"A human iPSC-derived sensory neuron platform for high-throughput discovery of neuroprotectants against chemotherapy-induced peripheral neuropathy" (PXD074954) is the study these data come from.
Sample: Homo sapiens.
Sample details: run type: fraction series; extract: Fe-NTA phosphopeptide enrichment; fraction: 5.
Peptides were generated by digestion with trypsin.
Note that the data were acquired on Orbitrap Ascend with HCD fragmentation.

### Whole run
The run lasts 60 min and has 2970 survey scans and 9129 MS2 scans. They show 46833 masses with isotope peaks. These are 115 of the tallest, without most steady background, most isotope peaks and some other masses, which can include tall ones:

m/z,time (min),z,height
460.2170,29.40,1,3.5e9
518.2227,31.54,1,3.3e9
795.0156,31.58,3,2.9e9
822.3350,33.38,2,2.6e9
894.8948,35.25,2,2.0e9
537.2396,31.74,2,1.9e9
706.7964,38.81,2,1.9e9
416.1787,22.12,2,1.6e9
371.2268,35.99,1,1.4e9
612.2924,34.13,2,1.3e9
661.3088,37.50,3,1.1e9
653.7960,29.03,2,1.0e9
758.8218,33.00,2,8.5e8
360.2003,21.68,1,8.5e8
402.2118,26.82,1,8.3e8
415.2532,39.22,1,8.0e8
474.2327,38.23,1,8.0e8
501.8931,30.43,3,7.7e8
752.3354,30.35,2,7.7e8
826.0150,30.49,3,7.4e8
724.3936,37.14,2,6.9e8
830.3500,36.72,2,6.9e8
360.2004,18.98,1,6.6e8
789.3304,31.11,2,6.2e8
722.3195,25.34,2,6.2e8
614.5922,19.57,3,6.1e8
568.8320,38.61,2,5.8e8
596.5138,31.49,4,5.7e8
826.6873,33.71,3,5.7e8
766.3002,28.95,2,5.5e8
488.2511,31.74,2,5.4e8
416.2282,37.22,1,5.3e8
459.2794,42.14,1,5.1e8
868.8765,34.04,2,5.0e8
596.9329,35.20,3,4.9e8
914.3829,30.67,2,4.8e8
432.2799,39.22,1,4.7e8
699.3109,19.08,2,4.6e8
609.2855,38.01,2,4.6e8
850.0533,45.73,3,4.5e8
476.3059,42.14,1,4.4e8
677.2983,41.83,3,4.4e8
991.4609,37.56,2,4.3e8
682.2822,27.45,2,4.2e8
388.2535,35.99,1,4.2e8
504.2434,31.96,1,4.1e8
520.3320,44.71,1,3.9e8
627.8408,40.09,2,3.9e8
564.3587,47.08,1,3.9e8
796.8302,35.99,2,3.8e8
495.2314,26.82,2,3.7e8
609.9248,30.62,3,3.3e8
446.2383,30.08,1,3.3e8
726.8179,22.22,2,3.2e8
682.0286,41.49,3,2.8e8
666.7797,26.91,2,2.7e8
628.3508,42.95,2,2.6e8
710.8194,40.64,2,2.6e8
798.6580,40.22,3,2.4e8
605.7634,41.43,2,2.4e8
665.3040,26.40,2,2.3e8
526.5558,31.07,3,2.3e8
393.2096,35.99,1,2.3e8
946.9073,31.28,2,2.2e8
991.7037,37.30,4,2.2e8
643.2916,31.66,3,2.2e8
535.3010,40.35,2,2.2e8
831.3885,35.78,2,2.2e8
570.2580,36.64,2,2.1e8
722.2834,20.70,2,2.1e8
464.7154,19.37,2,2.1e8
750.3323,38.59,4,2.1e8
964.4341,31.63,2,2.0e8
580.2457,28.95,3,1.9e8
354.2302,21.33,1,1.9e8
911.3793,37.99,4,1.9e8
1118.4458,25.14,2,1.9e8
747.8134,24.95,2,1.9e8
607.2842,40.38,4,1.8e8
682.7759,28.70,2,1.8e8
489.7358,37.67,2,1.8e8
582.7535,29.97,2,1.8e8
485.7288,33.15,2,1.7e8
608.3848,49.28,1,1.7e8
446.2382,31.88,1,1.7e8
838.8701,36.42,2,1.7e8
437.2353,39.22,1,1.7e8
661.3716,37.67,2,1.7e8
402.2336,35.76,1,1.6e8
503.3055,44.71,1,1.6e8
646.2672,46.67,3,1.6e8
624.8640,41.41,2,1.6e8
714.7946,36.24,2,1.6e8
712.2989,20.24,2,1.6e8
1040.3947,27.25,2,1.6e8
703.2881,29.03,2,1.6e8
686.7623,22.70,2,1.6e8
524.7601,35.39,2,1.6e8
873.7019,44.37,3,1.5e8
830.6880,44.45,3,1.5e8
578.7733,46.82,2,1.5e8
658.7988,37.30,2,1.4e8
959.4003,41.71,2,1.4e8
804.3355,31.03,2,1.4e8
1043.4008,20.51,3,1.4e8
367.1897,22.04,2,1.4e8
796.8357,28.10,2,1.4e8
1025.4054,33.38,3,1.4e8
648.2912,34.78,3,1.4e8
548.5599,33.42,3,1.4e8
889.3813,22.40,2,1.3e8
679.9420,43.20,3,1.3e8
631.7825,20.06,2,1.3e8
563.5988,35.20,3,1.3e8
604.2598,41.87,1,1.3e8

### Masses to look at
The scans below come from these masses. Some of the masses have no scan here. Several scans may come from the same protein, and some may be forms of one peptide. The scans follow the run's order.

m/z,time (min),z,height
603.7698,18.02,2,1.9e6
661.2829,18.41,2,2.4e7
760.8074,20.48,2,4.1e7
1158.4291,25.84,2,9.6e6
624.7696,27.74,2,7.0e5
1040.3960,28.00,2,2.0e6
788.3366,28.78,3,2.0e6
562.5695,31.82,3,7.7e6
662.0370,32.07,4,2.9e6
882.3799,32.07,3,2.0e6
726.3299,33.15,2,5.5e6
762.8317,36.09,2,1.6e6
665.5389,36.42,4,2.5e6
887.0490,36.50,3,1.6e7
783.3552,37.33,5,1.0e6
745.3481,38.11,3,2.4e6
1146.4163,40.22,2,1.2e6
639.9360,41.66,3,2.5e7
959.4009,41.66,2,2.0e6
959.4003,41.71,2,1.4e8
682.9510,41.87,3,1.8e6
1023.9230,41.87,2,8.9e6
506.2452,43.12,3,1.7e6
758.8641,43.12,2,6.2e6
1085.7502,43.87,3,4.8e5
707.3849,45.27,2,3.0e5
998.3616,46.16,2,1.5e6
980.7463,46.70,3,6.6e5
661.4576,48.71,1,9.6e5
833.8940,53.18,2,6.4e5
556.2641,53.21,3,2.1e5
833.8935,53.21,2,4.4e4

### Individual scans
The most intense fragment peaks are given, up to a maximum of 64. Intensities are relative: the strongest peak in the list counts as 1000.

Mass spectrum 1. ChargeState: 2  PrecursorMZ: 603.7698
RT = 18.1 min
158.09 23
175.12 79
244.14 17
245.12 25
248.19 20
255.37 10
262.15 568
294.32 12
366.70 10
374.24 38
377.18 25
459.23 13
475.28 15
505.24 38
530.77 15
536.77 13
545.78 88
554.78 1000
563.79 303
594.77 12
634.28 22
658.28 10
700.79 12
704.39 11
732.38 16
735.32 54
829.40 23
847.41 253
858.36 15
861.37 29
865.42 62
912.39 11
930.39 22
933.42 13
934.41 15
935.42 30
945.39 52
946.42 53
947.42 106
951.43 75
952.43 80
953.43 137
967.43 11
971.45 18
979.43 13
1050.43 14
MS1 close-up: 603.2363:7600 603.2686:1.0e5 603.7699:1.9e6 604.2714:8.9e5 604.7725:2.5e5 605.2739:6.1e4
Peak assignments: 158.09 y1-NH3, 175.12 y1, 244.14 y2-H2O, 245.12 y2-NH3, 262.15 y2, 377.18 y3, 475.28 b2-H3PO4, 505.24 y4, 554.78 prec-H3PO4(2+), 594.77 prec-H2O(2+), 634.28 y5, 732.38 b4-H3PO4, 735.32 y6, 847.41 b5-H3PO4, 945.39 b5
Potential peptides:
1. [+304.2071]-S[+79.9663]TEQDSR (confidence 98%)

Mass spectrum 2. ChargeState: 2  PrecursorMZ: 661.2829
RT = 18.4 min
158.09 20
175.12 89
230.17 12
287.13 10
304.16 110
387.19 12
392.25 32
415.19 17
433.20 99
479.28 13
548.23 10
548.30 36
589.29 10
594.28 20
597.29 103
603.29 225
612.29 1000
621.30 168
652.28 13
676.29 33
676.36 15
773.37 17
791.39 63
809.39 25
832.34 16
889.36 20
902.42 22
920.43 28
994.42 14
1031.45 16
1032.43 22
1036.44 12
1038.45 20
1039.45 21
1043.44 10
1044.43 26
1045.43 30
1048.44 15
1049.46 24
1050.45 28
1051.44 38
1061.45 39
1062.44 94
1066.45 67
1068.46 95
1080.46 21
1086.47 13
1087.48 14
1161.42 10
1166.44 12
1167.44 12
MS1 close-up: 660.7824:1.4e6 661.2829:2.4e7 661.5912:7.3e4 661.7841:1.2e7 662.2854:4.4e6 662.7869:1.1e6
Peak assignments: 158.09 y1-NH3, 175.12 y1, 287.13 y2-NH3, 304.16 y2, 392.25 b1, 415.19 y3-H2O, 433.20 y3, 479.28 b2, 548.23 y4, 548.30 b3-H3PO4, 612.29 prec-H3PO4(2+), 652.28 prec-H2O(2+), 676.29 y5, 676.36 b4-H3PO4, 791.39 b5-H3PO4, 832.34 y7-H3PO4, 889.36 b5, 920.43 b6-H3PO4
Potential peptides:
1. [+304.2071]-SSS[+79.9663]QDEER (confidence 95%)

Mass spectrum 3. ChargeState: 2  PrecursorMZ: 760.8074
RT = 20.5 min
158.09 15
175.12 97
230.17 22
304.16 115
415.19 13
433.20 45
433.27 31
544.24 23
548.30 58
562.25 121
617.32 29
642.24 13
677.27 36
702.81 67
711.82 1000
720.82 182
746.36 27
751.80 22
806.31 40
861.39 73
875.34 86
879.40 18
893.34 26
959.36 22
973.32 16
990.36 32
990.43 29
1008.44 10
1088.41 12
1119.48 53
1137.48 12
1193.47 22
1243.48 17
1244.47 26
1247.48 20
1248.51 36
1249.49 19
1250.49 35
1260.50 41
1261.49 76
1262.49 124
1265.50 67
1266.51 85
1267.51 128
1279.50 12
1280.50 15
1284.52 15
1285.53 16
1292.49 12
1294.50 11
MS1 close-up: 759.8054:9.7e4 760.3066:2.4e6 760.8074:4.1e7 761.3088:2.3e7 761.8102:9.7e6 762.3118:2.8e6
Peak assignments: 158.09 y1-NH3, 175.12 y1, 304.16 y2, 415.19 y3-H2O, 433.20 y3, 433.27 b1, 544.24 y4-H2O, 548.30 b2, 562.25 y4, 617.32 b3-H3PO4, 677.27 y5, 711.82 prec-H3PO4(2+), 746.36 b4-H3PO4, 751.80 prec-H2O(2+), 806.31 y6, 861.39 b5-H3PO4, 875.34 y7-H3PO4, 959.36 b5, 990.36 y8-H3PO4, 990.43 b6-H3PO4, 1088.41 b6, 1119.48 b7-H3PO4, 1248.51 b8-H3PO4
Potential peptides:
1. [+304.2071]-QDS[+79.9663]EDEEER (confidence 99%)

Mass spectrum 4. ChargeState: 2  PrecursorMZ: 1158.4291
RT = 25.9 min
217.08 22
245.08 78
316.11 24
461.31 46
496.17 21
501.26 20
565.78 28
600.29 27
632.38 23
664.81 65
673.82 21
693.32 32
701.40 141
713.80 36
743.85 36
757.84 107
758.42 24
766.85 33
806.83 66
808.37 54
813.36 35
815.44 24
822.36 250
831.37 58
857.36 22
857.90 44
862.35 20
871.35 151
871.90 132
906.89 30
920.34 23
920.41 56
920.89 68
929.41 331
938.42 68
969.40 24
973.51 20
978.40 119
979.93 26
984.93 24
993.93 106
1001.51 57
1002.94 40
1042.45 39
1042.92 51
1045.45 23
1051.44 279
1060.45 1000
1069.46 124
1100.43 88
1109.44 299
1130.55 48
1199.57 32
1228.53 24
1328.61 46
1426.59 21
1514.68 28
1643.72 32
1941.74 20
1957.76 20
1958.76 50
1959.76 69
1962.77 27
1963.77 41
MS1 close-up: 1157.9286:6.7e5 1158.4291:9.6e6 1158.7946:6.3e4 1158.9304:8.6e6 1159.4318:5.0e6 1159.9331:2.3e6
Peak assignments: 245.08 y2-H2O, 316.11 internal GEE, 461.31 b1, 501.26 b9-H3PO4(2+), 565.78 b10-H3PO4(2+), 632.38 b4, 701.40 b5-H3PO4, 713.80 b12-H3PO4(2+), 758.42 b6-H3PO4, 806.83 b14-H3PO4(2+), 815.44 b7-H3PO4, 871.35 b15-H3PO4(2+), 920.34 b15(2+), 920.89 b16-H3PO4(2+), 978.40 b17-H3PO4(2+), 1001.51 b9-H3PO4, 1042.92 b18-H3PO4(2+), 1109.44 prec-H3PO4(2+), 1130.55 b10-H3PO4, 1228.53 b10, 1426.59 b12-H3PO4
Potential peptides:
1. [+304.2071]-RGGGS[+79.9663]GGGEES[+79.9663]EGEEVDED (confidence 99%)

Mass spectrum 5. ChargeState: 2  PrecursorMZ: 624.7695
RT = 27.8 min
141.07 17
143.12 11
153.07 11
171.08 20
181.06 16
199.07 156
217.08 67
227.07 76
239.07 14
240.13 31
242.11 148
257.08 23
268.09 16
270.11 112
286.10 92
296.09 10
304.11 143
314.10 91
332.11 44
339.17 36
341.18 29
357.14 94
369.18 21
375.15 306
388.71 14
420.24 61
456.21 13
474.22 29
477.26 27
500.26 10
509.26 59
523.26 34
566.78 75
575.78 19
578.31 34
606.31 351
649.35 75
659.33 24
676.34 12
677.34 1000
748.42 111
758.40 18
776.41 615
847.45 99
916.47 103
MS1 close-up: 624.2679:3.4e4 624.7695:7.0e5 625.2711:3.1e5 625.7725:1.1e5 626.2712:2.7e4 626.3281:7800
Peak assignments: 217.08 y2-H2O, 304.11 y3-H3PO4, 375.15 y4-H3PO4, 420.24 b1, 474.22 y5-H3PO4, 477.26 b2, 575.78 prec-H3PO4(2+), 578.31 a3, 606.31 b3, 649.35 a4, 659.33 b4-H2O, 677.34 b4, 748.42 a5, 758.40 b5-H2O, 776.41 b5, 847.45 b6, 916.47 b7-H3PO4
Potential peptides:
1. [+304.2071]-DGEAVAS[+79.9663]ES (confidence 98%)

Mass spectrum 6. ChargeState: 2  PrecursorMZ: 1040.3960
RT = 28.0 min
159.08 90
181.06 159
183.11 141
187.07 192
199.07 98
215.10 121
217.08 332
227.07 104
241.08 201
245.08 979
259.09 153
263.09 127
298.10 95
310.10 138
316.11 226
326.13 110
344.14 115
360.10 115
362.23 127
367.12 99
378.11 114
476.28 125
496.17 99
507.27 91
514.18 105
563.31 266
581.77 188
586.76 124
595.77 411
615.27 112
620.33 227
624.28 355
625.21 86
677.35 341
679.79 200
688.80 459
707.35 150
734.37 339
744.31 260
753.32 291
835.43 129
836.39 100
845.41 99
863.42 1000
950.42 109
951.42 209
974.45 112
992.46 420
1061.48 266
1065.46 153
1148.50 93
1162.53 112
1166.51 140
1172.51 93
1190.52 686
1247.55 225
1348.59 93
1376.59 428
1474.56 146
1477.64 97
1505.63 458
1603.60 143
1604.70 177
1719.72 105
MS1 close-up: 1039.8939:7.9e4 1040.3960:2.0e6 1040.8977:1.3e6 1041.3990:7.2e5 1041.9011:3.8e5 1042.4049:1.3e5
Peak assignments: 159.08 internal GE-CO, 187.07 internal GE, 215.10 internal VD, 241.08 internal EE-H2O, 245.08 y2-H2O, 259.09 internal EE, 263.09 y2, 298.10 internal GEE-H2O, 316.11 internal GEE, 326.13 internal EVD-H2O, 344.14 internal EVD, 360.10 y3-H2O, 362.23 b1, 378.11 y3, 476.28 b3, 563.31 b4, 620.33 b5, 677.35 b6, 734.37 b7, 835.43 a8, 845.41 b8-H2O, 863.42 b8, 974.45 b9-H2O, 992.46 b9, 1061.48 b10-H3PO4, 1190.52 b11-H3PO4, 1247.55 b12-H3PO4, 1376.59 b13-H3PO4, 1474.56 b13, 1505.63 b14-H3PO4, 1603.60 b14, 1604.70 b15-H3PO4, 1719.72 b16-H3PO4
Potential peptides:
1. [+304.2071]-GGGSGGGEES[+79.9663]EGEEVDED (confidence 99%)

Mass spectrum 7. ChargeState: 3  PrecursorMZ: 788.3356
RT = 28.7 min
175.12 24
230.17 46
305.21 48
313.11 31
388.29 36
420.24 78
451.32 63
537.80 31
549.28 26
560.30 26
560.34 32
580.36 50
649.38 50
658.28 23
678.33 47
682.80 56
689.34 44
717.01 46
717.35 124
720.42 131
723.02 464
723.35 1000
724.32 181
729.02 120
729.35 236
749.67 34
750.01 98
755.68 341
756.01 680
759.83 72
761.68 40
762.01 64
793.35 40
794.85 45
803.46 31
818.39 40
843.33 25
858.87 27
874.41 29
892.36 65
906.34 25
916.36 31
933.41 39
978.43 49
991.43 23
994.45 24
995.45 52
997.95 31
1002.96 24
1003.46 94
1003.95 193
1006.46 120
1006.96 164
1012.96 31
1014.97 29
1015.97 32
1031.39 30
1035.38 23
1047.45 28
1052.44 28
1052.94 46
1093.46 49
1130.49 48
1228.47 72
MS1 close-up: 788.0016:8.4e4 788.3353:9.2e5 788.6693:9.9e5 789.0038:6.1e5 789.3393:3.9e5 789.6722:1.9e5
Peak assignments: 305.21 whole tag, 420.24 b1, 451.32 y1, 549.28 b2, 580.36 y2, 649.38 y3-H3PO4, 678.33 b3, 682.80 b9(2+), 720.42 y4-H3PO4, 724.32 b10-H3PO4(2+), 729.35 y3-H2O, 755.68 prec-H3PO4(3+), 756.01 prec-H3PO4(3+)+i, 759.83 b11-H3PO4(2+), 858.87 y12-H3PO4(2+), 978.43 b6, 1093.46 b7
Potential peptides:
1. [+304.2071]-DEENGEDRDT[+79.9663]AS[+79.9663]EK[+304.2071] (confidence 99%)

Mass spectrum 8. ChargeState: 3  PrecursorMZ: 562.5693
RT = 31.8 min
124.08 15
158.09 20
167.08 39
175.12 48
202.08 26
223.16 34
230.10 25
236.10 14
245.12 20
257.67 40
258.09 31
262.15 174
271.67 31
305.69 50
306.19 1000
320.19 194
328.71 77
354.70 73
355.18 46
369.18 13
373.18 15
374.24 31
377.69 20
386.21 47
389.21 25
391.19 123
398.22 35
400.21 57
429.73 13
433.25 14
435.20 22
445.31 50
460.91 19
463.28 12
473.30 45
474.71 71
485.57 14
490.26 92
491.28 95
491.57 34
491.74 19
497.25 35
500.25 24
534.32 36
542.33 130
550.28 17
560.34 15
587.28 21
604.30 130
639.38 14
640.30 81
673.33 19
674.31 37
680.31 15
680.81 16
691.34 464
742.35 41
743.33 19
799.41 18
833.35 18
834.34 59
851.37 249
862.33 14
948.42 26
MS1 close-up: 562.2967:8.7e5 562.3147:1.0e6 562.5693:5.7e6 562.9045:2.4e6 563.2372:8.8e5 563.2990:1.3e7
Peak assignments: 158.09 y1-NH3, 175.12 y1, 245.12 y2-NH3, 262.15 y2, 373.18 y3-H2O, 391.19 y3, 473.30 b2-H3PO4, 474.71 y8(2+), 490.26 y4, 587.28 y5-NH3, 604.30 y5, 640.30 b3-H3PO4, 673.33 y6-H2O, 674.31 y6-NH3, 691.34 y6, 833.35 y7-H2O, 834.34 y7-NH3, 851.37 y7, 948.42 y8
Potential peptides:
1. [+304.2071]-S[+79.9663]VS[+79.9663]PC[+57.0215]SNVESR (confidence 99%)

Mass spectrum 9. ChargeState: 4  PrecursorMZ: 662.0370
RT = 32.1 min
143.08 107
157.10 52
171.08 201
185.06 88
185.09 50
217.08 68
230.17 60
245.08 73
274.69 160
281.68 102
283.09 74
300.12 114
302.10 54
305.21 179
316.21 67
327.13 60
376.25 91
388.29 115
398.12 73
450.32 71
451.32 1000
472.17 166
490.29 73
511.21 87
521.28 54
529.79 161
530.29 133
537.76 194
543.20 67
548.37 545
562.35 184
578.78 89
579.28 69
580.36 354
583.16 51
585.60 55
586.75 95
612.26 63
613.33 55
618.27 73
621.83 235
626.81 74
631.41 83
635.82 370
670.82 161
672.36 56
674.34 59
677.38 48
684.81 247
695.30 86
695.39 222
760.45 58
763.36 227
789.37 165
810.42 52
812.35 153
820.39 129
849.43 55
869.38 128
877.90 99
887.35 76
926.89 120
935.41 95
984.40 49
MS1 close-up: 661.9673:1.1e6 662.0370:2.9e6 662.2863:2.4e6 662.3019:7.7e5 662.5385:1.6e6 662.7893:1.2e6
Peak assignments: 217.08 internal DE-CO, 245.08 internal DE, 281.68 y2-H2O(2+), 305.21 whole tag, 376.25 b1, 451.32 y1, 490.29 b2, 537.76 b7-H3PO4(2+), 562.35 y2-H2O, 580.36 y2, 586.75 b7(2+), 635.82 b9-H3PO4(2+), 674.34 b4-H3PO4, 677.38 y3-H2O, 684.81 b9(2+), 695.39 y3, 789.37 b5-H3PO4, 810.42 y4, 812.35 b12-H3PO4(2+), 869.38 b13-H3PO4(2+), 887.35 b5, 926.89 b14-H3PO4(2+), 984.40 b15-H3PO4(2+)
Potential peptides:
1. [+304.2071]-ANS[+79.9663]DDERPVAS[+79.9663]DNDDEK[+304.2071] (confidence 99%)

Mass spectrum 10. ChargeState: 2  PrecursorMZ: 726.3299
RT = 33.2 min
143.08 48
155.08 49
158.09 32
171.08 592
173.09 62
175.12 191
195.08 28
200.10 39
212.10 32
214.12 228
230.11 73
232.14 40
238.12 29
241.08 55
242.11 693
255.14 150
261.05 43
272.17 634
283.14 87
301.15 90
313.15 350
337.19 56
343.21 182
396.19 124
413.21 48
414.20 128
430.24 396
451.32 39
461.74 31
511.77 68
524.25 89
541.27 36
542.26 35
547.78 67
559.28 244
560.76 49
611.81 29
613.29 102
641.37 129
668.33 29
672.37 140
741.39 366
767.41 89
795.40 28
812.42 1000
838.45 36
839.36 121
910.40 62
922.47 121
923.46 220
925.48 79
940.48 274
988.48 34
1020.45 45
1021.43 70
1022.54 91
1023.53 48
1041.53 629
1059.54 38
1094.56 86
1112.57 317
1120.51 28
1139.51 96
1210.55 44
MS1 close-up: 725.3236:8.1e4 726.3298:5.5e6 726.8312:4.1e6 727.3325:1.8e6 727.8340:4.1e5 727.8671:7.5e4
Peak assignments: 143.08 a2, 155.08 internal AT-H2O, 158.09 y1-NH3, 171.08 b2, 173.09 internal AT, 175.12 y1, 200.10 internal QA, 212.10 internal TQ-H2O, 214.12 a3, 230.11 internal TQ, 242.11 b3, 255.14 y2-NH3, 272.17 y2, 283.14 internal ATQ-H2O, 301.15 internal ATQ, 313.15 b4, 343.21 y3, 396.19 b5-H2O, 413.21 y4-NH3, 414.20 b5, 430.24 y4, 524.25 b6-H2O, 541.27 y5-H2O, 542.26 b6, 559.28 y5, 613.29 b7, 672.37 y6, 741.39 y7-H3PO4, 795.40 b9-H3PO4, 812.42 y8-H3PO4, 839.36 y7, 910.40 y8, 940.48 y9-H3PO4, 1020.45 y9-H2O, 1021.43 y9-NH3, 1041.53 y10-H3PO4, 1112.57 y11-H3PO4, 1139.51 y10, 1210.55 y11
Potential peptides:
1. [+42.0106]-AGAATQAS[+79.9663]LESAPR (confidence 99%)

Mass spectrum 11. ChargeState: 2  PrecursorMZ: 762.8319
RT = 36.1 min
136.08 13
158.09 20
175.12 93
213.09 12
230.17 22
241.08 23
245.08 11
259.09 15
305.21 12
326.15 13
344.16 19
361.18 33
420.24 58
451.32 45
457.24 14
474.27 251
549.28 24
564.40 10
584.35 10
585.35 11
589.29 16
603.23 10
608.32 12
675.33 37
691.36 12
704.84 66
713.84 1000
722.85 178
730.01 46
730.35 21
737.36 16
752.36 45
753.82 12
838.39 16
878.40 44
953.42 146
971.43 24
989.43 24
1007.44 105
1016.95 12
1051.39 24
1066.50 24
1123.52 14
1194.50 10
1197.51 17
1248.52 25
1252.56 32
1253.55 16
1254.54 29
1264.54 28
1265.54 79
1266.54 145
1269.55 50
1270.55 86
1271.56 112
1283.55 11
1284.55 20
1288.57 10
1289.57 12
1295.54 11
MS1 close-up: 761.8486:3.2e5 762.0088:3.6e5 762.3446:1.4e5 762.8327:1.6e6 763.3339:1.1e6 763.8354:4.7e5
Peak assignments: 136.08 Y immonium, 158.09 y1-NH3, 175.12 y1, 305.21 whole tag, 344.16 y3-NH3, 361.18 y3, 420.24 b1, 457.24 y4-NH3, 474.27 y4, 549.28 b2, 589.29 y5, 675.33 b4-H3PO4, 713.84 prec-H3PO4(2+), 752.36 y6, 753.82 prec-H2O(2+), 838.39 b5-H3PO4, 878.40 y8-H3PO4, 953.42 b6-H3PO4, 1007.44 y9-H3PO4, 1051.39 b6, 1066.50 b7-H3PO4, 1123.52 b8-H3PO4, 1252.56 b9-H3PO4
Potential peptides:
1. [+304.2071]-DEGS[+79.9663]YDLGER (confidence 99%)

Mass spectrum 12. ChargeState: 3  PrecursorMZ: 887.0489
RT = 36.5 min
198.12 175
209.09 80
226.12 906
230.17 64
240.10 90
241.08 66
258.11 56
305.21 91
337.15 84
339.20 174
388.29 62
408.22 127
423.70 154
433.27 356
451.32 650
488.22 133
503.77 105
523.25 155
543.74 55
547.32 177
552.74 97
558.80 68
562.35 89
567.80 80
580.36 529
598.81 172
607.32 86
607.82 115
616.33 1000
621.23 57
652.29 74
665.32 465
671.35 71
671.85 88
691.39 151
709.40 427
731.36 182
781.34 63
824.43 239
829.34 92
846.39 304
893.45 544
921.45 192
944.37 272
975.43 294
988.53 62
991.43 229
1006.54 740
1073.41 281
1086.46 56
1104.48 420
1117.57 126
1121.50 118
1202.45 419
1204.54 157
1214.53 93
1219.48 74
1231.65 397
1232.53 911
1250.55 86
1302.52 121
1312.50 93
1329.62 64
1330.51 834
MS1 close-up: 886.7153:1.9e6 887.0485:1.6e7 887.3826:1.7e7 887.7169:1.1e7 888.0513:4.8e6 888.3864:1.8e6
Peak assignments: 198.12 internal QP-CO, 226.12 internal QP, 240.10 internal EQ-H2O, 258.11 internal EQ, 305.21 whole tag, 339.20 internal PQL, 433.27 b1, 451.32 y1, 503.77 y6-H3PO4(2+), 547.32 b2, 562.35 y2-H2O, 567.80 y7-H3PO4(2+), 580.36 y2, 621.23 internal PQLS[+79.9663]D, 665.32 y8(2+), 691.39 y3-H2O, 709.40 y3, 731.36 b4-H3PO4, 824.43 y4, 829.34 b4, 846.39 b5-H3PO4, 893.45 y5-H3PO4, 944.37 b5, 975.43 b6-H3PO4, 991.43 y5, 1006.54 y6-H3PO4, 1073.41 b6, 1104.48 b7-H3PO4, 1202.45 b7, 1231.65 y8-H3PO4, 1232.53 b8-H3PO4, 1302.52 a8, 1312.50 b8-H2O, 1329.62 y8, 1330.51 b8
Potential peptides:
1. [+304.2071]-QNS[+79.9663]DDEEQPQLS[+79.9663]DEEK[+304.2071] (confidence 99%)

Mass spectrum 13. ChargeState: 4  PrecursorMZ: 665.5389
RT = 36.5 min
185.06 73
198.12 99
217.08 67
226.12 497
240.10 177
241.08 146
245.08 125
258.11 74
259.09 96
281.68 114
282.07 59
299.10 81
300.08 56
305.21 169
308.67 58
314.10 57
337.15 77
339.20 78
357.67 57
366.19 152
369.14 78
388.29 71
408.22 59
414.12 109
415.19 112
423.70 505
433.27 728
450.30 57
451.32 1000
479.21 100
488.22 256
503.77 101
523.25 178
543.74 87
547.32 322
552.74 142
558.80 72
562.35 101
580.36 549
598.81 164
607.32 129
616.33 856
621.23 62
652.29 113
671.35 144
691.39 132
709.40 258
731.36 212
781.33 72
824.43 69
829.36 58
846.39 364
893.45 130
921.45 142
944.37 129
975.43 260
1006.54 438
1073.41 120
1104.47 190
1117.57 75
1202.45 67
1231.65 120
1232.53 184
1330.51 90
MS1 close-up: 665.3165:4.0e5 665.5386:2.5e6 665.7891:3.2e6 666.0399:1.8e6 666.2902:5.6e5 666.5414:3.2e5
The same neutral mass as scan 12, at another charge and at about the same time. Recurring here: scan 12's b5, b6, b7, b8, y1, y2, y3 and y4.
Peak assignments: 198.12 internal QP-CO, 217.08 internal DE-CO, 226.12 internal QP, 240.10 internal EQ-H2O, 241.08 internal EE-H2O, 245.08 internal DE, 258.11 internal EQ, 259.09 internal EE, 281.68 y2-H2O(2+), 305.21 whole tag, 339.20 internal PQL, 433.27 b1, 451.32 y1, 503.77 y6-H3PO4(2+), 547.32 b2, 562.35 y2-H2O, 580.36 y2, 621.23 internal PQLS[+79.9663]D, 691.39 y3-H2O, 709.40 y3, 731.36 b4-H3PO4, 824.43 y4, 846.39 b5-H3PO4, 893.45 y5-H3PO4, 944.37 b5, 975.43 b6-H3PO4, 1006.54 y6-H3PO4, 1073.41 b6, 1104.47 b7-H3PO4, 1202.45 b7, 1231.65 y8-H3PO4, 1232.53 b8-H3PO4, 1330.51 b8
Potential peptides:
1. [+304.2071]-QNS[+79.9663]DDEEQPQLS[+79.9663]DEEK[+304.2071] (confidence 99%)

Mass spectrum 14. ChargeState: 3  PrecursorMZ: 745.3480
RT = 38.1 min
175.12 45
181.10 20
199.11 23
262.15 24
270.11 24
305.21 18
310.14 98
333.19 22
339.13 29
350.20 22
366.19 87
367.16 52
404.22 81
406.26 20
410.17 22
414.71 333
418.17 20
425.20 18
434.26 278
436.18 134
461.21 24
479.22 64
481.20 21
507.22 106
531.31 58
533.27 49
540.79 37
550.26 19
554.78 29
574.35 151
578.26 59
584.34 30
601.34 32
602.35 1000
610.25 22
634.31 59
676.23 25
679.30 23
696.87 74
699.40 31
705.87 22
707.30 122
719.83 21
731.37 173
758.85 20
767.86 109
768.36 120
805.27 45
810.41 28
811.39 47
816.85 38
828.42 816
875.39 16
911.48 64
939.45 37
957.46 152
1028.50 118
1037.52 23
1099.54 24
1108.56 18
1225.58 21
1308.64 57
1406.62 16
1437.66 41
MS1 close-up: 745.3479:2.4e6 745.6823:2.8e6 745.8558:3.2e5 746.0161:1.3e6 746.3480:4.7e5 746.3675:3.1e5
Peak assignments: 175.12 y1, 181.10 internal PT-H2O, 199.11 internal PT, 262.15 y2, 270.11 internal PN[+0.9840]G, 305.21 whole tag, 310.14 internal PPN[+0.9840], 333.19 y3, 366.19 y7(2+), 367.16 internal PPN[+0.9840]G, 404.22 y4, 406.26 a1, 414.71 y8(2+), 425.20 internal EPPT, 434.26 b1, 531.31 b2, 533.27 y5, 574.35 a3, 584.34 b3-H2O, 602.35 b3, 634.31 y6, 699.40 b4, 731.37 y7, 767.86 y16-H3PO4(2+), 768.36 y16-H3PO4(2+)+i, 810.41 y8-H2O, 811.39 y8-NH3, 816.85 y16(2+), 828.42 y8, 911.48 b6, 939.45 y9-H2O, 957.46 y9, 1028.50 y10, 1037.52 b8-H3PO4, 1099.54 y11, 1108.56 b9-H3PO4, 1225.58 y13-H3PO4, 1308.64 b11-H3PO4, 1406.62 b11, 1437.66 y15-H3PO4
Potential peptides:
1. [+304.2071]-EPAPPN[+0.9840]GS[+79.9663]AAEPPTEAASR (confidence 90%)

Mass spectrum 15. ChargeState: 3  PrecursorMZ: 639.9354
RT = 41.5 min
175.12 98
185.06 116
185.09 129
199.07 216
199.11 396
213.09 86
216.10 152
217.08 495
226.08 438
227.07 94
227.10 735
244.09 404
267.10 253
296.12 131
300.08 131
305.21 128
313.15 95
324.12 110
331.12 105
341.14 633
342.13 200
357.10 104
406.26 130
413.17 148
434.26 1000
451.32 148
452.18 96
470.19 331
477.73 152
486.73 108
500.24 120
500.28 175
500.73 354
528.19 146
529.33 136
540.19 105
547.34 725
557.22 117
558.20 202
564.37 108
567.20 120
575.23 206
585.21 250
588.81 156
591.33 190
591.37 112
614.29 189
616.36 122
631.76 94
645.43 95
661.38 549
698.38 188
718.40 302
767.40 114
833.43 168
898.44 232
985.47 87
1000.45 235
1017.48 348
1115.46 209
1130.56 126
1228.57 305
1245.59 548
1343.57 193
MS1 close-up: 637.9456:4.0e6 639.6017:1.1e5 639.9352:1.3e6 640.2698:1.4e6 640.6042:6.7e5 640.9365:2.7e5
Peak assignments: 217.08 y2-H2O, 305.21 whole tag, 324.12 internal DPE-H2O, 331.12 y3-H2O, 341.14 internal PEN, 342.13 internal DPE, 406.26 a1, 434.26 b1, 470.19 internal PENE, 529.33 b2-H2O, 547.34 b2, 557.22 y5-H2O, 558.20 y5-NH3, 575.23 y5, 661.38 b3, 718.40 b4, 833.43 b5, 1017.48 b7-H3PO4, 1115.46 b7, 1130.56 b8-H3PO4, 1245.59 b9-H3PO4, 1343.57 b9
Potential peptides:
1. [+304.2071]-ELNGDS[+79.9663]DLDPENES (confidence 99%)

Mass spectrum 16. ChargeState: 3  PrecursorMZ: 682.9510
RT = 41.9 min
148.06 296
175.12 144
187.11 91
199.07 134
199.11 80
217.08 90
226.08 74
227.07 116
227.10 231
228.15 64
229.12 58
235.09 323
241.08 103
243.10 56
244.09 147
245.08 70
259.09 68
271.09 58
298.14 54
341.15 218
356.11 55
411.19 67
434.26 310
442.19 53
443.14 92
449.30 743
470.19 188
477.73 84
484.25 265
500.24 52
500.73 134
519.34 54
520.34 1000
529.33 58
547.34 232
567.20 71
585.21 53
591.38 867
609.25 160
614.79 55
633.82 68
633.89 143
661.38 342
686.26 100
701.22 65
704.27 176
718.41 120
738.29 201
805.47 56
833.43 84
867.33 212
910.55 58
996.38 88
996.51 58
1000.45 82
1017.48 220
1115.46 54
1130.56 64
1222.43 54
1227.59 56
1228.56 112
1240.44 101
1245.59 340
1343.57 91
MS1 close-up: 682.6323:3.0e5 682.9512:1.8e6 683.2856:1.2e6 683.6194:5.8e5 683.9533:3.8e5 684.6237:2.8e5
Against scan 15, the neutral mass is about 129.05 Da heavier. Shared peaks include scan 15's b1, b2, b3, b4, b5, b7 and b9. Shifted by that mass: that scan's y5 to 704.27 (y6 here).
Peak assignments: 148.06 y1, 217.08 y2-H2O, 235.09 y2, 341.15 internal PEN, 434.26 b1, 470.19 internal PENE, 519.34 a2, 529.33 b2-H2O, 547.34 b2, 661.38 b3, 686.26 y6-H2O, 704.27 y6, 718.41 b4, 833.43 b5, 1017.48 b7-H3PO4, 1115.46 b7, 1130.56 b8-H3PO4, 1245.59 b9-H3PO4, 1343.57 b9
Potential peptides:
1. [+304.2071]-ELNGDS[+79.9663]DLDPENESE (confidence 99%)

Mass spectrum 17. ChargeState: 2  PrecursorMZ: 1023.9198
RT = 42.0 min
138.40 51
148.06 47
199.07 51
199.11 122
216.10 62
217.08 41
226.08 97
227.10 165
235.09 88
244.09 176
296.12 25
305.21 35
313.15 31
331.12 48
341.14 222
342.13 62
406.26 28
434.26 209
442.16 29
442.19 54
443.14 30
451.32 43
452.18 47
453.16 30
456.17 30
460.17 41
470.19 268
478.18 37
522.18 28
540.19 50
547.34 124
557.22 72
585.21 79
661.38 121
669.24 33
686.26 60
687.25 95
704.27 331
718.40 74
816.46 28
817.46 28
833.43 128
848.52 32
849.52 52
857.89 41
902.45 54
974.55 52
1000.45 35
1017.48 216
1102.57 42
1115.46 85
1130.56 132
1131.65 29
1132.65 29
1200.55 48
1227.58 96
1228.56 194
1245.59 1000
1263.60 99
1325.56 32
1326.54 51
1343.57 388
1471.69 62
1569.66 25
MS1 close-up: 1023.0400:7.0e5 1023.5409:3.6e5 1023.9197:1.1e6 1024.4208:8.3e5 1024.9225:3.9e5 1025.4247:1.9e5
The same neutral mass as scan 16, in a different charge state and at about the same time. Recurring here: that scan's b3, b4, b5, b7, b9, y1, y2 and y6.
Peak assignments: 148.06 y1, 199.11 internal PE-CO, 216.10 internal EN-CO, 217.08 y2-H2O, 226.08 internal EN-H2O, 227.10 internal PE, 235.09 y2, 244.09 internal EN, 305.21 whole tag, 331.12 internal NES, 341.14 internal PEN, 342.13 internal DPE, 406.26 a1, 434.26 b1, 456.17 internal DPEN, 460.17 y4-H2O, 470.19 internal PENE, 478.18 y4, 547.34 b2, 557.22 internal PENES, 661.38 b3, 686.26 y6-H2O, 687.25 y6-NH3, 704.27 y6, 718.40 b4, 833.43 b5, 902.45 b6-H3PO4, 1017.48 b7-H3PO4, 1115.46 b7, 1130.56 b8-H3PO4, 1245.59 b9-H3PO4, 1325.56 b9-H2O, 1326.54 b9-NH3, 1343.57 b9, 1471.69 b11-H3PO4, 1569.66 b11
Potential peptides:
1. [+304.2071]-ELNGDS[+79.9663]DLDPENESE (confidence 99%)

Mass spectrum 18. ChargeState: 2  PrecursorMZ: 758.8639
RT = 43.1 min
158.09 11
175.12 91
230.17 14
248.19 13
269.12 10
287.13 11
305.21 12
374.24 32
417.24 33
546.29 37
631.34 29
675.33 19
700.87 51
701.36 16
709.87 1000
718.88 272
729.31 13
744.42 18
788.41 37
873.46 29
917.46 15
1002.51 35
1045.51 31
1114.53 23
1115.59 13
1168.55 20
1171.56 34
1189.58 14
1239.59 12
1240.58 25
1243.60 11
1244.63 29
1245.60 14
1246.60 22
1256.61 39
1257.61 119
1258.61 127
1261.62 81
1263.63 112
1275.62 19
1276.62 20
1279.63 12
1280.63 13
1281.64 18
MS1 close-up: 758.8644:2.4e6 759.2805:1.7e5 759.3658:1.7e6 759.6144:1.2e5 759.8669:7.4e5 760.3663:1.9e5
Peak assignments: 158.09 y1-NH3, 175.12 y1, 287.13 y2-NH3, 305.21 whole tag, 417.24 y3, 546.29 y4, 631.34 b3-H3PO4, 675.33 y5, 709.87 prec-H3PO4(2+), 729.31 b3, 744.42 b4-H3PO4, 788.41 y6, 873.46 b5-H3PO4, 917.46 y7, 1002.51 b6-H3PO4, 1045.51 y8, 1115.59 b7-H3PO4, 1244.63 b8-H3PO4
Potential peptides:
1. [+304.2071]-S[+79.9663]QEIEELER (confidence 99%)

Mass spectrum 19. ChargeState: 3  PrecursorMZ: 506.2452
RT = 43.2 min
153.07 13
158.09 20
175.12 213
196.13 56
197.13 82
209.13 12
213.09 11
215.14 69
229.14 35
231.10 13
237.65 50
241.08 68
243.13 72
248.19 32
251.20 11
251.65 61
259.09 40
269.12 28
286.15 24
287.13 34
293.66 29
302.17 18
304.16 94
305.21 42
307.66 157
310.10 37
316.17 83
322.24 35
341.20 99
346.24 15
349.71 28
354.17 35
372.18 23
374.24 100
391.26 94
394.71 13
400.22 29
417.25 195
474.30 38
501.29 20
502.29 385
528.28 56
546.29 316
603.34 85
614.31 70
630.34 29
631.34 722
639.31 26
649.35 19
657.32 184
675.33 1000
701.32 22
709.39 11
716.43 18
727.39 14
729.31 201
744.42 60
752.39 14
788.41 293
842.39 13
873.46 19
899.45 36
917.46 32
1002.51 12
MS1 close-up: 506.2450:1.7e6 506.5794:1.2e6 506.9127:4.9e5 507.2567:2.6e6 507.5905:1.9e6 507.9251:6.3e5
The same neutral mass as scan 18, at another charge and at about the same time. Shared peaks include that scan's b3, y1, y3, y4, y5, y6 and y7.
Peak assignments: 158.09 y1-NH3, 175.12 y1, 209.13 y3(2+), 215.14 internal EI-CO, 231.10 internal EE-CO, 241.08 internal EE-H2O, 243.13 internal EI, 259.09 internal EE, 286.15 y2-H2O, 287.13 y2-NH3, 304.16 y2, 305.21 whole tag, 354.17 internal EIE-H2O, 372.18 internal EIE, 394.71 y6(2+), 400.22 y3-NH3, 417.25 y3, 502.29 b2-H3PO4, 528.28 y4-H2O, 546.29 y4, 631.34 b3-H3PO4, 657.32 y5-H2O, 675.33 y5, 701.32 a3, 729.31 b3, 744.42 b4-H3PO4, 788.41 y6, 842.39 b4, 873.46 b5-H3PO4, 899.45 y7-H2O, 917.46 y7, 1002.51 b6-H3PO4
Potential peptides:
1. [+304.2071]-S[+79.9663]QEIEELER (confidence 99%)

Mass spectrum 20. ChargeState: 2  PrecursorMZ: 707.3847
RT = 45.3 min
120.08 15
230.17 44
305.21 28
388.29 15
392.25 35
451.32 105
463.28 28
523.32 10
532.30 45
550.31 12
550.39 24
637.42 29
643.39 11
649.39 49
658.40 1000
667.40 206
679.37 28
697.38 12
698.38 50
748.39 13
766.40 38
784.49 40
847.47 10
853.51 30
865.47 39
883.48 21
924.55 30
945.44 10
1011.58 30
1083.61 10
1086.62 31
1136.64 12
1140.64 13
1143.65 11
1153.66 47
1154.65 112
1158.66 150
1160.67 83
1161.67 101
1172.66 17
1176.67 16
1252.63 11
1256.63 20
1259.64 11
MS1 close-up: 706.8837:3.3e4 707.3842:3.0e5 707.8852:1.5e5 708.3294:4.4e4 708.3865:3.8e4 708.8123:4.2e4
Peak assignments: 120.08 F immonium, 305.21 whole tag, 392.25 b1, 451.32 y1, 463.28 b2, 532.30 b3-H3PO4, 550.39 y2, 637.42 y3, 658.40 prec-H3PO4(2+), 679.37 b4-H3PO4, 698.38 prec-H2O(2+), 766.40 b5-H3PO4, 784.49 y4, 853.51 y5-H3PO4, 865.47 b6-H3PO4, 924.55 y6-H3PO4, 945.44 b6-H2O
Potential peptides:
1. [+304.2071]-SAS[+79.9663]FSVK[+304.2071] (confidence 95%)

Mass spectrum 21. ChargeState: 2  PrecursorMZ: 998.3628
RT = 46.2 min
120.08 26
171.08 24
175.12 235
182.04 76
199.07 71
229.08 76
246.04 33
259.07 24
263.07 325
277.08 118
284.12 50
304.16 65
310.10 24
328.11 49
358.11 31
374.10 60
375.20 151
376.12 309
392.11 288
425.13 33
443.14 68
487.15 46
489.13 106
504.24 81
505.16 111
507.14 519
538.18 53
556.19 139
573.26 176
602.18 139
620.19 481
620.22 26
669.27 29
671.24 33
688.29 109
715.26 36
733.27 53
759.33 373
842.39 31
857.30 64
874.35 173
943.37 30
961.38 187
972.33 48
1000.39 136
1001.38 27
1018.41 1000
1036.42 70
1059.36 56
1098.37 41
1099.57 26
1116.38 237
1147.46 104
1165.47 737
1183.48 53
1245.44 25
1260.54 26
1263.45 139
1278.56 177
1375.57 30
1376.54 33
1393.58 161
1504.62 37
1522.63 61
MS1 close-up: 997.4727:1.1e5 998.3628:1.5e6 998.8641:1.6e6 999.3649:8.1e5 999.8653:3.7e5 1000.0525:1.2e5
Peak assignments: 120.08 F immonium, 175.12 y1, 229.08 b2, 259.07 internal M[+15.9949]E-H2O, 263.07 internal DM[+15.9949], 277.08 internal M[+15.9949]E, 304.16 y2, 358.11 b3-H2O, 374.10 internal DM[+15.9949]E-H2O, 375.20 y3, 376.12 b3, 392.11 internal DM[+15.9949]E, 487.15 b4-H2O, 504.24 y4, 505.16 b4, 507.14 internal DM[+15.9949]ED, 556.19 b5-CH4SO, 573.26 y5-H3PO4, 602.18 b5-H2O, 620.19 b5, 669.27 b6-CH4SO, 671.24 y5, 688.29 y6-H3PO4, 715.26 b6-H2O, 733.27 b6, 759.33 y7-H3PO4, 857.30 y7, 874.35 y8-H3PO4, 961.38 y9-H3PO4, 972.33 y8, 1018.41 y10-H3PO4, 1059.36 y9, 1098.37 y10-H2O, 1116.38 y10, 1165.47 y11-H3PO4, 1245.44 y11-H2O, 1263.45 y11, 1278.56 y12-H3PO4, 1376.54 y12, 1393.58 y13-H3PO4, 1522.63 y14-H3PO4
Potential peptides:
1. [+42.0106]-ADM[+15.9949]EDLFGSDADS[+79.9663]EAER (confidence 99%)

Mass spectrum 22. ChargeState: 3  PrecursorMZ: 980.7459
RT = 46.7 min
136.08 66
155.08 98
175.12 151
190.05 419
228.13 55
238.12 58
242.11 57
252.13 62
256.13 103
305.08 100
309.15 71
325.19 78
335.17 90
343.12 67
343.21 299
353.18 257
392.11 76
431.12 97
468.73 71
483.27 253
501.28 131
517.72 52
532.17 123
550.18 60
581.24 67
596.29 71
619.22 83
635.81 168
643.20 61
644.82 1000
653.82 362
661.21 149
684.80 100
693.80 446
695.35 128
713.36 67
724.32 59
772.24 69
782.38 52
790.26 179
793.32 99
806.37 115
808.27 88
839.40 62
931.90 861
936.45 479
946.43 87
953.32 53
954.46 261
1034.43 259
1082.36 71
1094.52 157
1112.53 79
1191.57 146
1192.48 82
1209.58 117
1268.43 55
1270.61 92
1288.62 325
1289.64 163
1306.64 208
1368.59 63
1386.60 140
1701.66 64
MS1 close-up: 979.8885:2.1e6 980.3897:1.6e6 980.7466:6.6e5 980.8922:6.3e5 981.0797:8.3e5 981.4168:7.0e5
Peak assignments: 136.08 Y immonium, 155.08 internal PG, 175.12 y1, 190.05 b1, 228.13 internal LN, 238.12 internal PGT-H2O, 242.11 internal PGS, 252.13 internal PPG, 256.13 internal PGT, 305.08 b2, 325.19 internal GGLP, 343.21 y3, 353.18 internal PPGT, 392.11 b3, 431.12 b4-H2O, 468.73 y10-H3PO4(2+), 483.27 y5-H3PO4, 517.72 y10(2+), 532.17 b5-H2O, 550.18 b5, 581.24 y5, 596.29 y13-H3PO4(2+), 644.82 y14-H3PO4(2+), 661.21 b6-H2O, 684.80 y14-H2O(2+), 693.80 y14(2+), 695.35 y7-H3PO4, 782.38 y8-H3PO4, 790.26 b7-H2O, 793.32 y7, 808.27 b7, 839.40 y9-H3PO4, 936.45 y10-H3PO4, 953.32 b8-H2O, 1034.43 y10, 1082.36 b9-H2O, 1094.52 y12-H3PO4, 1191.57 y13-H3PO4, 1288.62 y14-H3PO4, 1368.59 y14-H2O, 1386.60 y14
Potential peptides:
1. [+42.0106]-M[+15.9949]DSGTEEYELNGGLPPGTPGSPDAS[+79.9663]PAR (confidence 95%)

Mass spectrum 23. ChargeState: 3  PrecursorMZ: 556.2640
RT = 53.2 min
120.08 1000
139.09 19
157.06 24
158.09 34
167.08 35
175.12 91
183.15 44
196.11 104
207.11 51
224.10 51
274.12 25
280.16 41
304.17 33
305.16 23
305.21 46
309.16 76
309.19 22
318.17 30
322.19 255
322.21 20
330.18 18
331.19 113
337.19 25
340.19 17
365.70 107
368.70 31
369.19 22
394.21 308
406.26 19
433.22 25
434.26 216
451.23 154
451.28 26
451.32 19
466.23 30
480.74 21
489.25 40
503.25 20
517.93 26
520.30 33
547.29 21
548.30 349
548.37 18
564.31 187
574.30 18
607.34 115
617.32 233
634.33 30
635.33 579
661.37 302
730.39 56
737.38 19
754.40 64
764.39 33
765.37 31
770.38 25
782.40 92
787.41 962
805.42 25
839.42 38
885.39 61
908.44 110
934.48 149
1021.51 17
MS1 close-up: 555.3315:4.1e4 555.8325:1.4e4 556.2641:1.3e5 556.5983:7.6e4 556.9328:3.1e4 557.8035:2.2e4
Peak assignments: 120.08 F immonium, 158.09 y1-NH3, 175.12 y1, 305.16 y2-NH3, 305.21 whole tag, 322.19 y2, 331.19 y5(2+), 340.19 internal PLE, 365.70 y6-H3PO4(2+), 394.21 y7-H3PO4(2+), 406.26 a1, 433.22 y3-H2O, 434.26 b1, 451.23 y3, 520.30 a2, 548.30 b2, 564.31 y4, 607.34 a3, 617.32 b3-H2O, 635.33 b3, 661.37 y5, 730.39 y6-H3PO4, 754.40 a4, 764.39 b4-H2O, 765.37 b4-NH3, 782.40 b4, 787.41 y7-H3PO4, 839.42 b5, 885.39 y7, 908.44 b6-H3PO4, 934.48 y8-H3PO4, 1021.51 y9-H3PO4
Potential peptides:
1. [+304.2071]-ENSFGS[+79.9663]PLEFR (confidence 99%)

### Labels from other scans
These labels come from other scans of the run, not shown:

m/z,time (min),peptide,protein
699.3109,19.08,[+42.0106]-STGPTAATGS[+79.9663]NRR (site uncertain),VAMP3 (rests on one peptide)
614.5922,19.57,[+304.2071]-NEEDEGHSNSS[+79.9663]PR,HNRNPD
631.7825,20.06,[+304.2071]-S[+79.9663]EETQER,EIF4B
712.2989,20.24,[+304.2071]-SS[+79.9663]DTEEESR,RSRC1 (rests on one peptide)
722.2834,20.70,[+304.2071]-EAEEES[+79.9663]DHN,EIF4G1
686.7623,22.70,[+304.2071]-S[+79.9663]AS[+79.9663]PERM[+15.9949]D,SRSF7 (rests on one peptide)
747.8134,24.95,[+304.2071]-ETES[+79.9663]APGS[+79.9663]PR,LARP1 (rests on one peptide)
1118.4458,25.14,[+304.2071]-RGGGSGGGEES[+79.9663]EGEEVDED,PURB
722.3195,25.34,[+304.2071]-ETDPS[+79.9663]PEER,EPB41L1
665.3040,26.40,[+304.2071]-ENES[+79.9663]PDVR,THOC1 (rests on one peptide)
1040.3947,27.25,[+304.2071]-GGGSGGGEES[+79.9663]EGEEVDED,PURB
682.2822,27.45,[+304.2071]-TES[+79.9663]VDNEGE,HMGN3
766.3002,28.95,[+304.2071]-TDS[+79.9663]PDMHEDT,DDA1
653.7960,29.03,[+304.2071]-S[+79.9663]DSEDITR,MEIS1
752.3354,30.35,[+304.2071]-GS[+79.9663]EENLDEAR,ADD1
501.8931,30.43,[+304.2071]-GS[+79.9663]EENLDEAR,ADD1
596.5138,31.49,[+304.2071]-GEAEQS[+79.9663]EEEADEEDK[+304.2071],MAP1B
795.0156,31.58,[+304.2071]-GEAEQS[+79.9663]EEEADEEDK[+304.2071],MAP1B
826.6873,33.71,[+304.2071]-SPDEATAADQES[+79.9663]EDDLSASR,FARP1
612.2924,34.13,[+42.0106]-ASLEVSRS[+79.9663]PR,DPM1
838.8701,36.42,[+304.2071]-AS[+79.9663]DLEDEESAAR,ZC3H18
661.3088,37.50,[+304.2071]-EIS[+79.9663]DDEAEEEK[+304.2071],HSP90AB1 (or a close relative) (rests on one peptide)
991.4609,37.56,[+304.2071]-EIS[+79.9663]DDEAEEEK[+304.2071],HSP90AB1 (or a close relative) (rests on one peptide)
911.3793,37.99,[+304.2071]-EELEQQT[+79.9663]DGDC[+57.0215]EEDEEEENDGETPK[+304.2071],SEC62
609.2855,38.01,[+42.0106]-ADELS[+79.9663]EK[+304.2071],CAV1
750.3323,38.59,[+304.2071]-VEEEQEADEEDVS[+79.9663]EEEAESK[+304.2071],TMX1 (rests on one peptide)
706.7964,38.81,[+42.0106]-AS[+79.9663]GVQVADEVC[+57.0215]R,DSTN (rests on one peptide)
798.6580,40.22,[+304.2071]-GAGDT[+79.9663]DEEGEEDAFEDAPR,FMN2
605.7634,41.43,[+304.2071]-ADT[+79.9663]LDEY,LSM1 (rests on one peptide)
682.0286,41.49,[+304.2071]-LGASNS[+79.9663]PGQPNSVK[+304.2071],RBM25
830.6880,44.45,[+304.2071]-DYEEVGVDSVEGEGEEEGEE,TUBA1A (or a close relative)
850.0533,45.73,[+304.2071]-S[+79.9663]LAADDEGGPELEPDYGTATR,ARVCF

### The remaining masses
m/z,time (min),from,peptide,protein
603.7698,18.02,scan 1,[+304.2071]-S[+79.9663]TEQDSR,SPATA13
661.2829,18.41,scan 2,[+304.2071]-SSS[+79.9663]QDEER,SPATA13
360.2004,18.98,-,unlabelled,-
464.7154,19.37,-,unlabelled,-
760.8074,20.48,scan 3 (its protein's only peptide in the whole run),[+304.2071]-QDS[+79.9663]EDEEER,PCGF6 (rests on one peptide)
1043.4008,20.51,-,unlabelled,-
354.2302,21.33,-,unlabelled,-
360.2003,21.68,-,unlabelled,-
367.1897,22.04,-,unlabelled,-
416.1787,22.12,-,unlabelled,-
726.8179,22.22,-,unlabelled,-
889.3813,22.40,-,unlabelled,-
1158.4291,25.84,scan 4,[+304.2071]-RGGGS[+79.9663]GGGEES[+79.9663]EGEEVDED,PURB
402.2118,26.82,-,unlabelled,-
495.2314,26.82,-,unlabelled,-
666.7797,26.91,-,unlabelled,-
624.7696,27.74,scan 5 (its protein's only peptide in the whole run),[+304.2071]-DGEAVAS[+79.9663]ES,ARHGEF2 (rests on one peptide)
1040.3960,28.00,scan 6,[+304.2071]-GGGSGGGEES[+79.9663]EGEEVDED,PURB
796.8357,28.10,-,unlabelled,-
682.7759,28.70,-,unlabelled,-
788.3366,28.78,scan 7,[+304.2071]-DEENGEDRDT[+79.9663]AS[+79.9663]EK[+304.2071],WDR43
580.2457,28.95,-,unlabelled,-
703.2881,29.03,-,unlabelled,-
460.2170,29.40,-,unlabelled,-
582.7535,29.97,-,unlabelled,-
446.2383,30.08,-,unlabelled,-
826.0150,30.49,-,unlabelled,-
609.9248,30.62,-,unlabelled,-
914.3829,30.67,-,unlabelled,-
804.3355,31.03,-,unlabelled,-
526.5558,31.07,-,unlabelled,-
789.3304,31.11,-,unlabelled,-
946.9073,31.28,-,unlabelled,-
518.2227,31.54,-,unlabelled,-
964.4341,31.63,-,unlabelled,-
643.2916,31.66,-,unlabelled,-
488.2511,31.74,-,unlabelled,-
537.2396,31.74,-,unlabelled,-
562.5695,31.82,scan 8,[+304.2071]-S[+79.9663]VS[+79.9663]PC[+57.0215]SNVESR,SRRM2
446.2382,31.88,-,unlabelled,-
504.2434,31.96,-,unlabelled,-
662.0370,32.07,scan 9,[+304.2071]-ANS[+79.9663]DDERPVAS[+79.9663]DNDDEK[+304.2071],LEO1
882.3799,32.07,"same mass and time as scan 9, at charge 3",[+304.2071]-ANS[+79.9663]DDERPVAS[+79.9663]DNDDEK[+304.2071],LEO1
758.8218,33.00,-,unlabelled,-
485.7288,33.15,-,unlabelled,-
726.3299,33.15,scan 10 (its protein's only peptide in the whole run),[+42.0106]-AGAATQAS[+79.9663]LESAPR,QTRT1 (rests on one peptide)
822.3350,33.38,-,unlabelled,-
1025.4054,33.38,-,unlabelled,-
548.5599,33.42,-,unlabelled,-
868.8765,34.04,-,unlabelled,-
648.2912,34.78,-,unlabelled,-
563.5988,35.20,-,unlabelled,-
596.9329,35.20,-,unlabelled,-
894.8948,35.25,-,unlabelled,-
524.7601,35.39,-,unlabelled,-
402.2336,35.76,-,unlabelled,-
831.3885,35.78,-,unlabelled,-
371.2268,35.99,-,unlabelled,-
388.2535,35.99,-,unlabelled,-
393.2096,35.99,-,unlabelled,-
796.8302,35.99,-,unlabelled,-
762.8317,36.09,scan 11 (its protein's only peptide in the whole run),[+304.2071]-DEGS[+79.9663]YDLGER,SDC2 (rests on one peptide)
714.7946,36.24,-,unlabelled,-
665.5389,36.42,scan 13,[+304.2071]-QNS[+79.9663]DDEEQPQLS[+79.9663]DEEK[+304.2071],LEO1
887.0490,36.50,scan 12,[+304.2071]-QNS[+79.9663]DDEEQPQLS[+79.9663]DEEK[+304.2071],LEO1
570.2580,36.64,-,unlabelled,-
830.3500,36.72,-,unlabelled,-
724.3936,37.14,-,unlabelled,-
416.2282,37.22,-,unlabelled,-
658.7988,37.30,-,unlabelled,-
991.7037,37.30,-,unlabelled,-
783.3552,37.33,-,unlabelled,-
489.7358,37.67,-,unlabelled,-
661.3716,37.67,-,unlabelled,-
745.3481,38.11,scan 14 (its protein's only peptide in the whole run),[+304.2071]-EPAPPN[+0.9840]GS[+79.9663]AAEPPTEAASR,PALM (rests on one peptide)
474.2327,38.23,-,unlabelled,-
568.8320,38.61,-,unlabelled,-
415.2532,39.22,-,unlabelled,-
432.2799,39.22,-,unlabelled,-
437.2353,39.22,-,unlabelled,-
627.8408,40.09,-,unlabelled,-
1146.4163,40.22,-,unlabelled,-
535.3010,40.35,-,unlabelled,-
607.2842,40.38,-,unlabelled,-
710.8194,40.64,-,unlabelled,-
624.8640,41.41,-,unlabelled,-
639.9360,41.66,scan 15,[+304.2071]-ELNGDS[+79.9663]DLDPENES,WDR43
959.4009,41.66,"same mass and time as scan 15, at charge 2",[+304.2071]-ELNGDS[+79.9663]DLDPENES,WDR43
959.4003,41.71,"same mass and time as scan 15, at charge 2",[+304.2071]-ELNGDS[+79.9663]DLDPENES,WDR43
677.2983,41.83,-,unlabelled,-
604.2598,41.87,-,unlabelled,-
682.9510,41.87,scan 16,[+304.2071]-ELNGDS[+79.9663]DLDPENESE,WDR43
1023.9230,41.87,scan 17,[+304.2071]-ELNGDS[+79.9663]DLDPENESE,WDR43
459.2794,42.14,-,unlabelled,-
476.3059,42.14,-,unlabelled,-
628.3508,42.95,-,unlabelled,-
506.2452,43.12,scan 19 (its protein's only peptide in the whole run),[+304.2071]-S[+79.9663]QEIEELER,CTIF (rests on one peptide)
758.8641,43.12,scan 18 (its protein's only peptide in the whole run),[+304.2071]-S[+79.9663]QEIEELER,CTIF (rests on one peptide)
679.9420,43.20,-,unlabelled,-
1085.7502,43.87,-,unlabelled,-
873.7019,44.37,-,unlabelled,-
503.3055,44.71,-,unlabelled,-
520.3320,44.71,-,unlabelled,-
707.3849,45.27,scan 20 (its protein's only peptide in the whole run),[+304.2071]-SAS[+79.9663]FSVK[+304.2071],CAMSAP2 (rests on one peptide)
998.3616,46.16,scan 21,[+42.0106]-ADM[+15.9949]EDLFGSDADS[+79.9663]EAER,LEO1
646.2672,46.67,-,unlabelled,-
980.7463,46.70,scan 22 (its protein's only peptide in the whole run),[+42.0106]-M[+15.9949]DSGTEEYELNGGLPPGTPGSPDAS[+79.9663]PAR,NINJ1 (rests on one peptide)
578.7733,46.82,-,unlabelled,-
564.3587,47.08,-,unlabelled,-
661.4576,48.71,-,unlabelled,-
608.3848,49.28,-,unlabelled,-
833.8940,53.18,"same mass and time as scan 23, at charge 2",[+304.2071]-ENSFGS[+79.9663]PLEFR,SRRM2
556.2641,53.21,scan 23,[+304.2071]-ENSFGS[+79.9663]PLEFR,SRRM2
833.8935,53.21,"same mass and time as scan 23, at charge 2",[+304.2071]-ENSFGS[+79.9663]PLEFR,SRRM2

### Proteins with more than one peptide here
- Scans 1 and 2: 2 peptides of Isoform 6 of Spermatogenesis-associated protein 13 (SPATA13, Q96N96-6). These scans cover residues 368-374 and 561-568 of its 1277 residues.
- Scans 4 and 6: 2 peptides of Transcriptional regulator protein Pur-beta (PURB, Q96QR8). These scans cover residues 294-312 of its 312 residues.
- Scans 7, 15, 16 and 17: 3 peptides of WD repeat-containing protein 43 (WDR43, Q15061). These scans cover residues 647-675 of its 677 residues.
- Scans 8 and 23: 2 peptides of Serine/arginine repetitive matrix protein 2 (SRRM2, Q9UQ35). These scans cover residues 952-962 and 1324-1334 of its 2752 residues.
- Scans 9, 12, 13 and 21: 3 peptides of RNA polymerase-associated protein LEO1 (LEO1, Q8WVC0). These scans cover residues 2-18 and 210-242 of its 666 residues.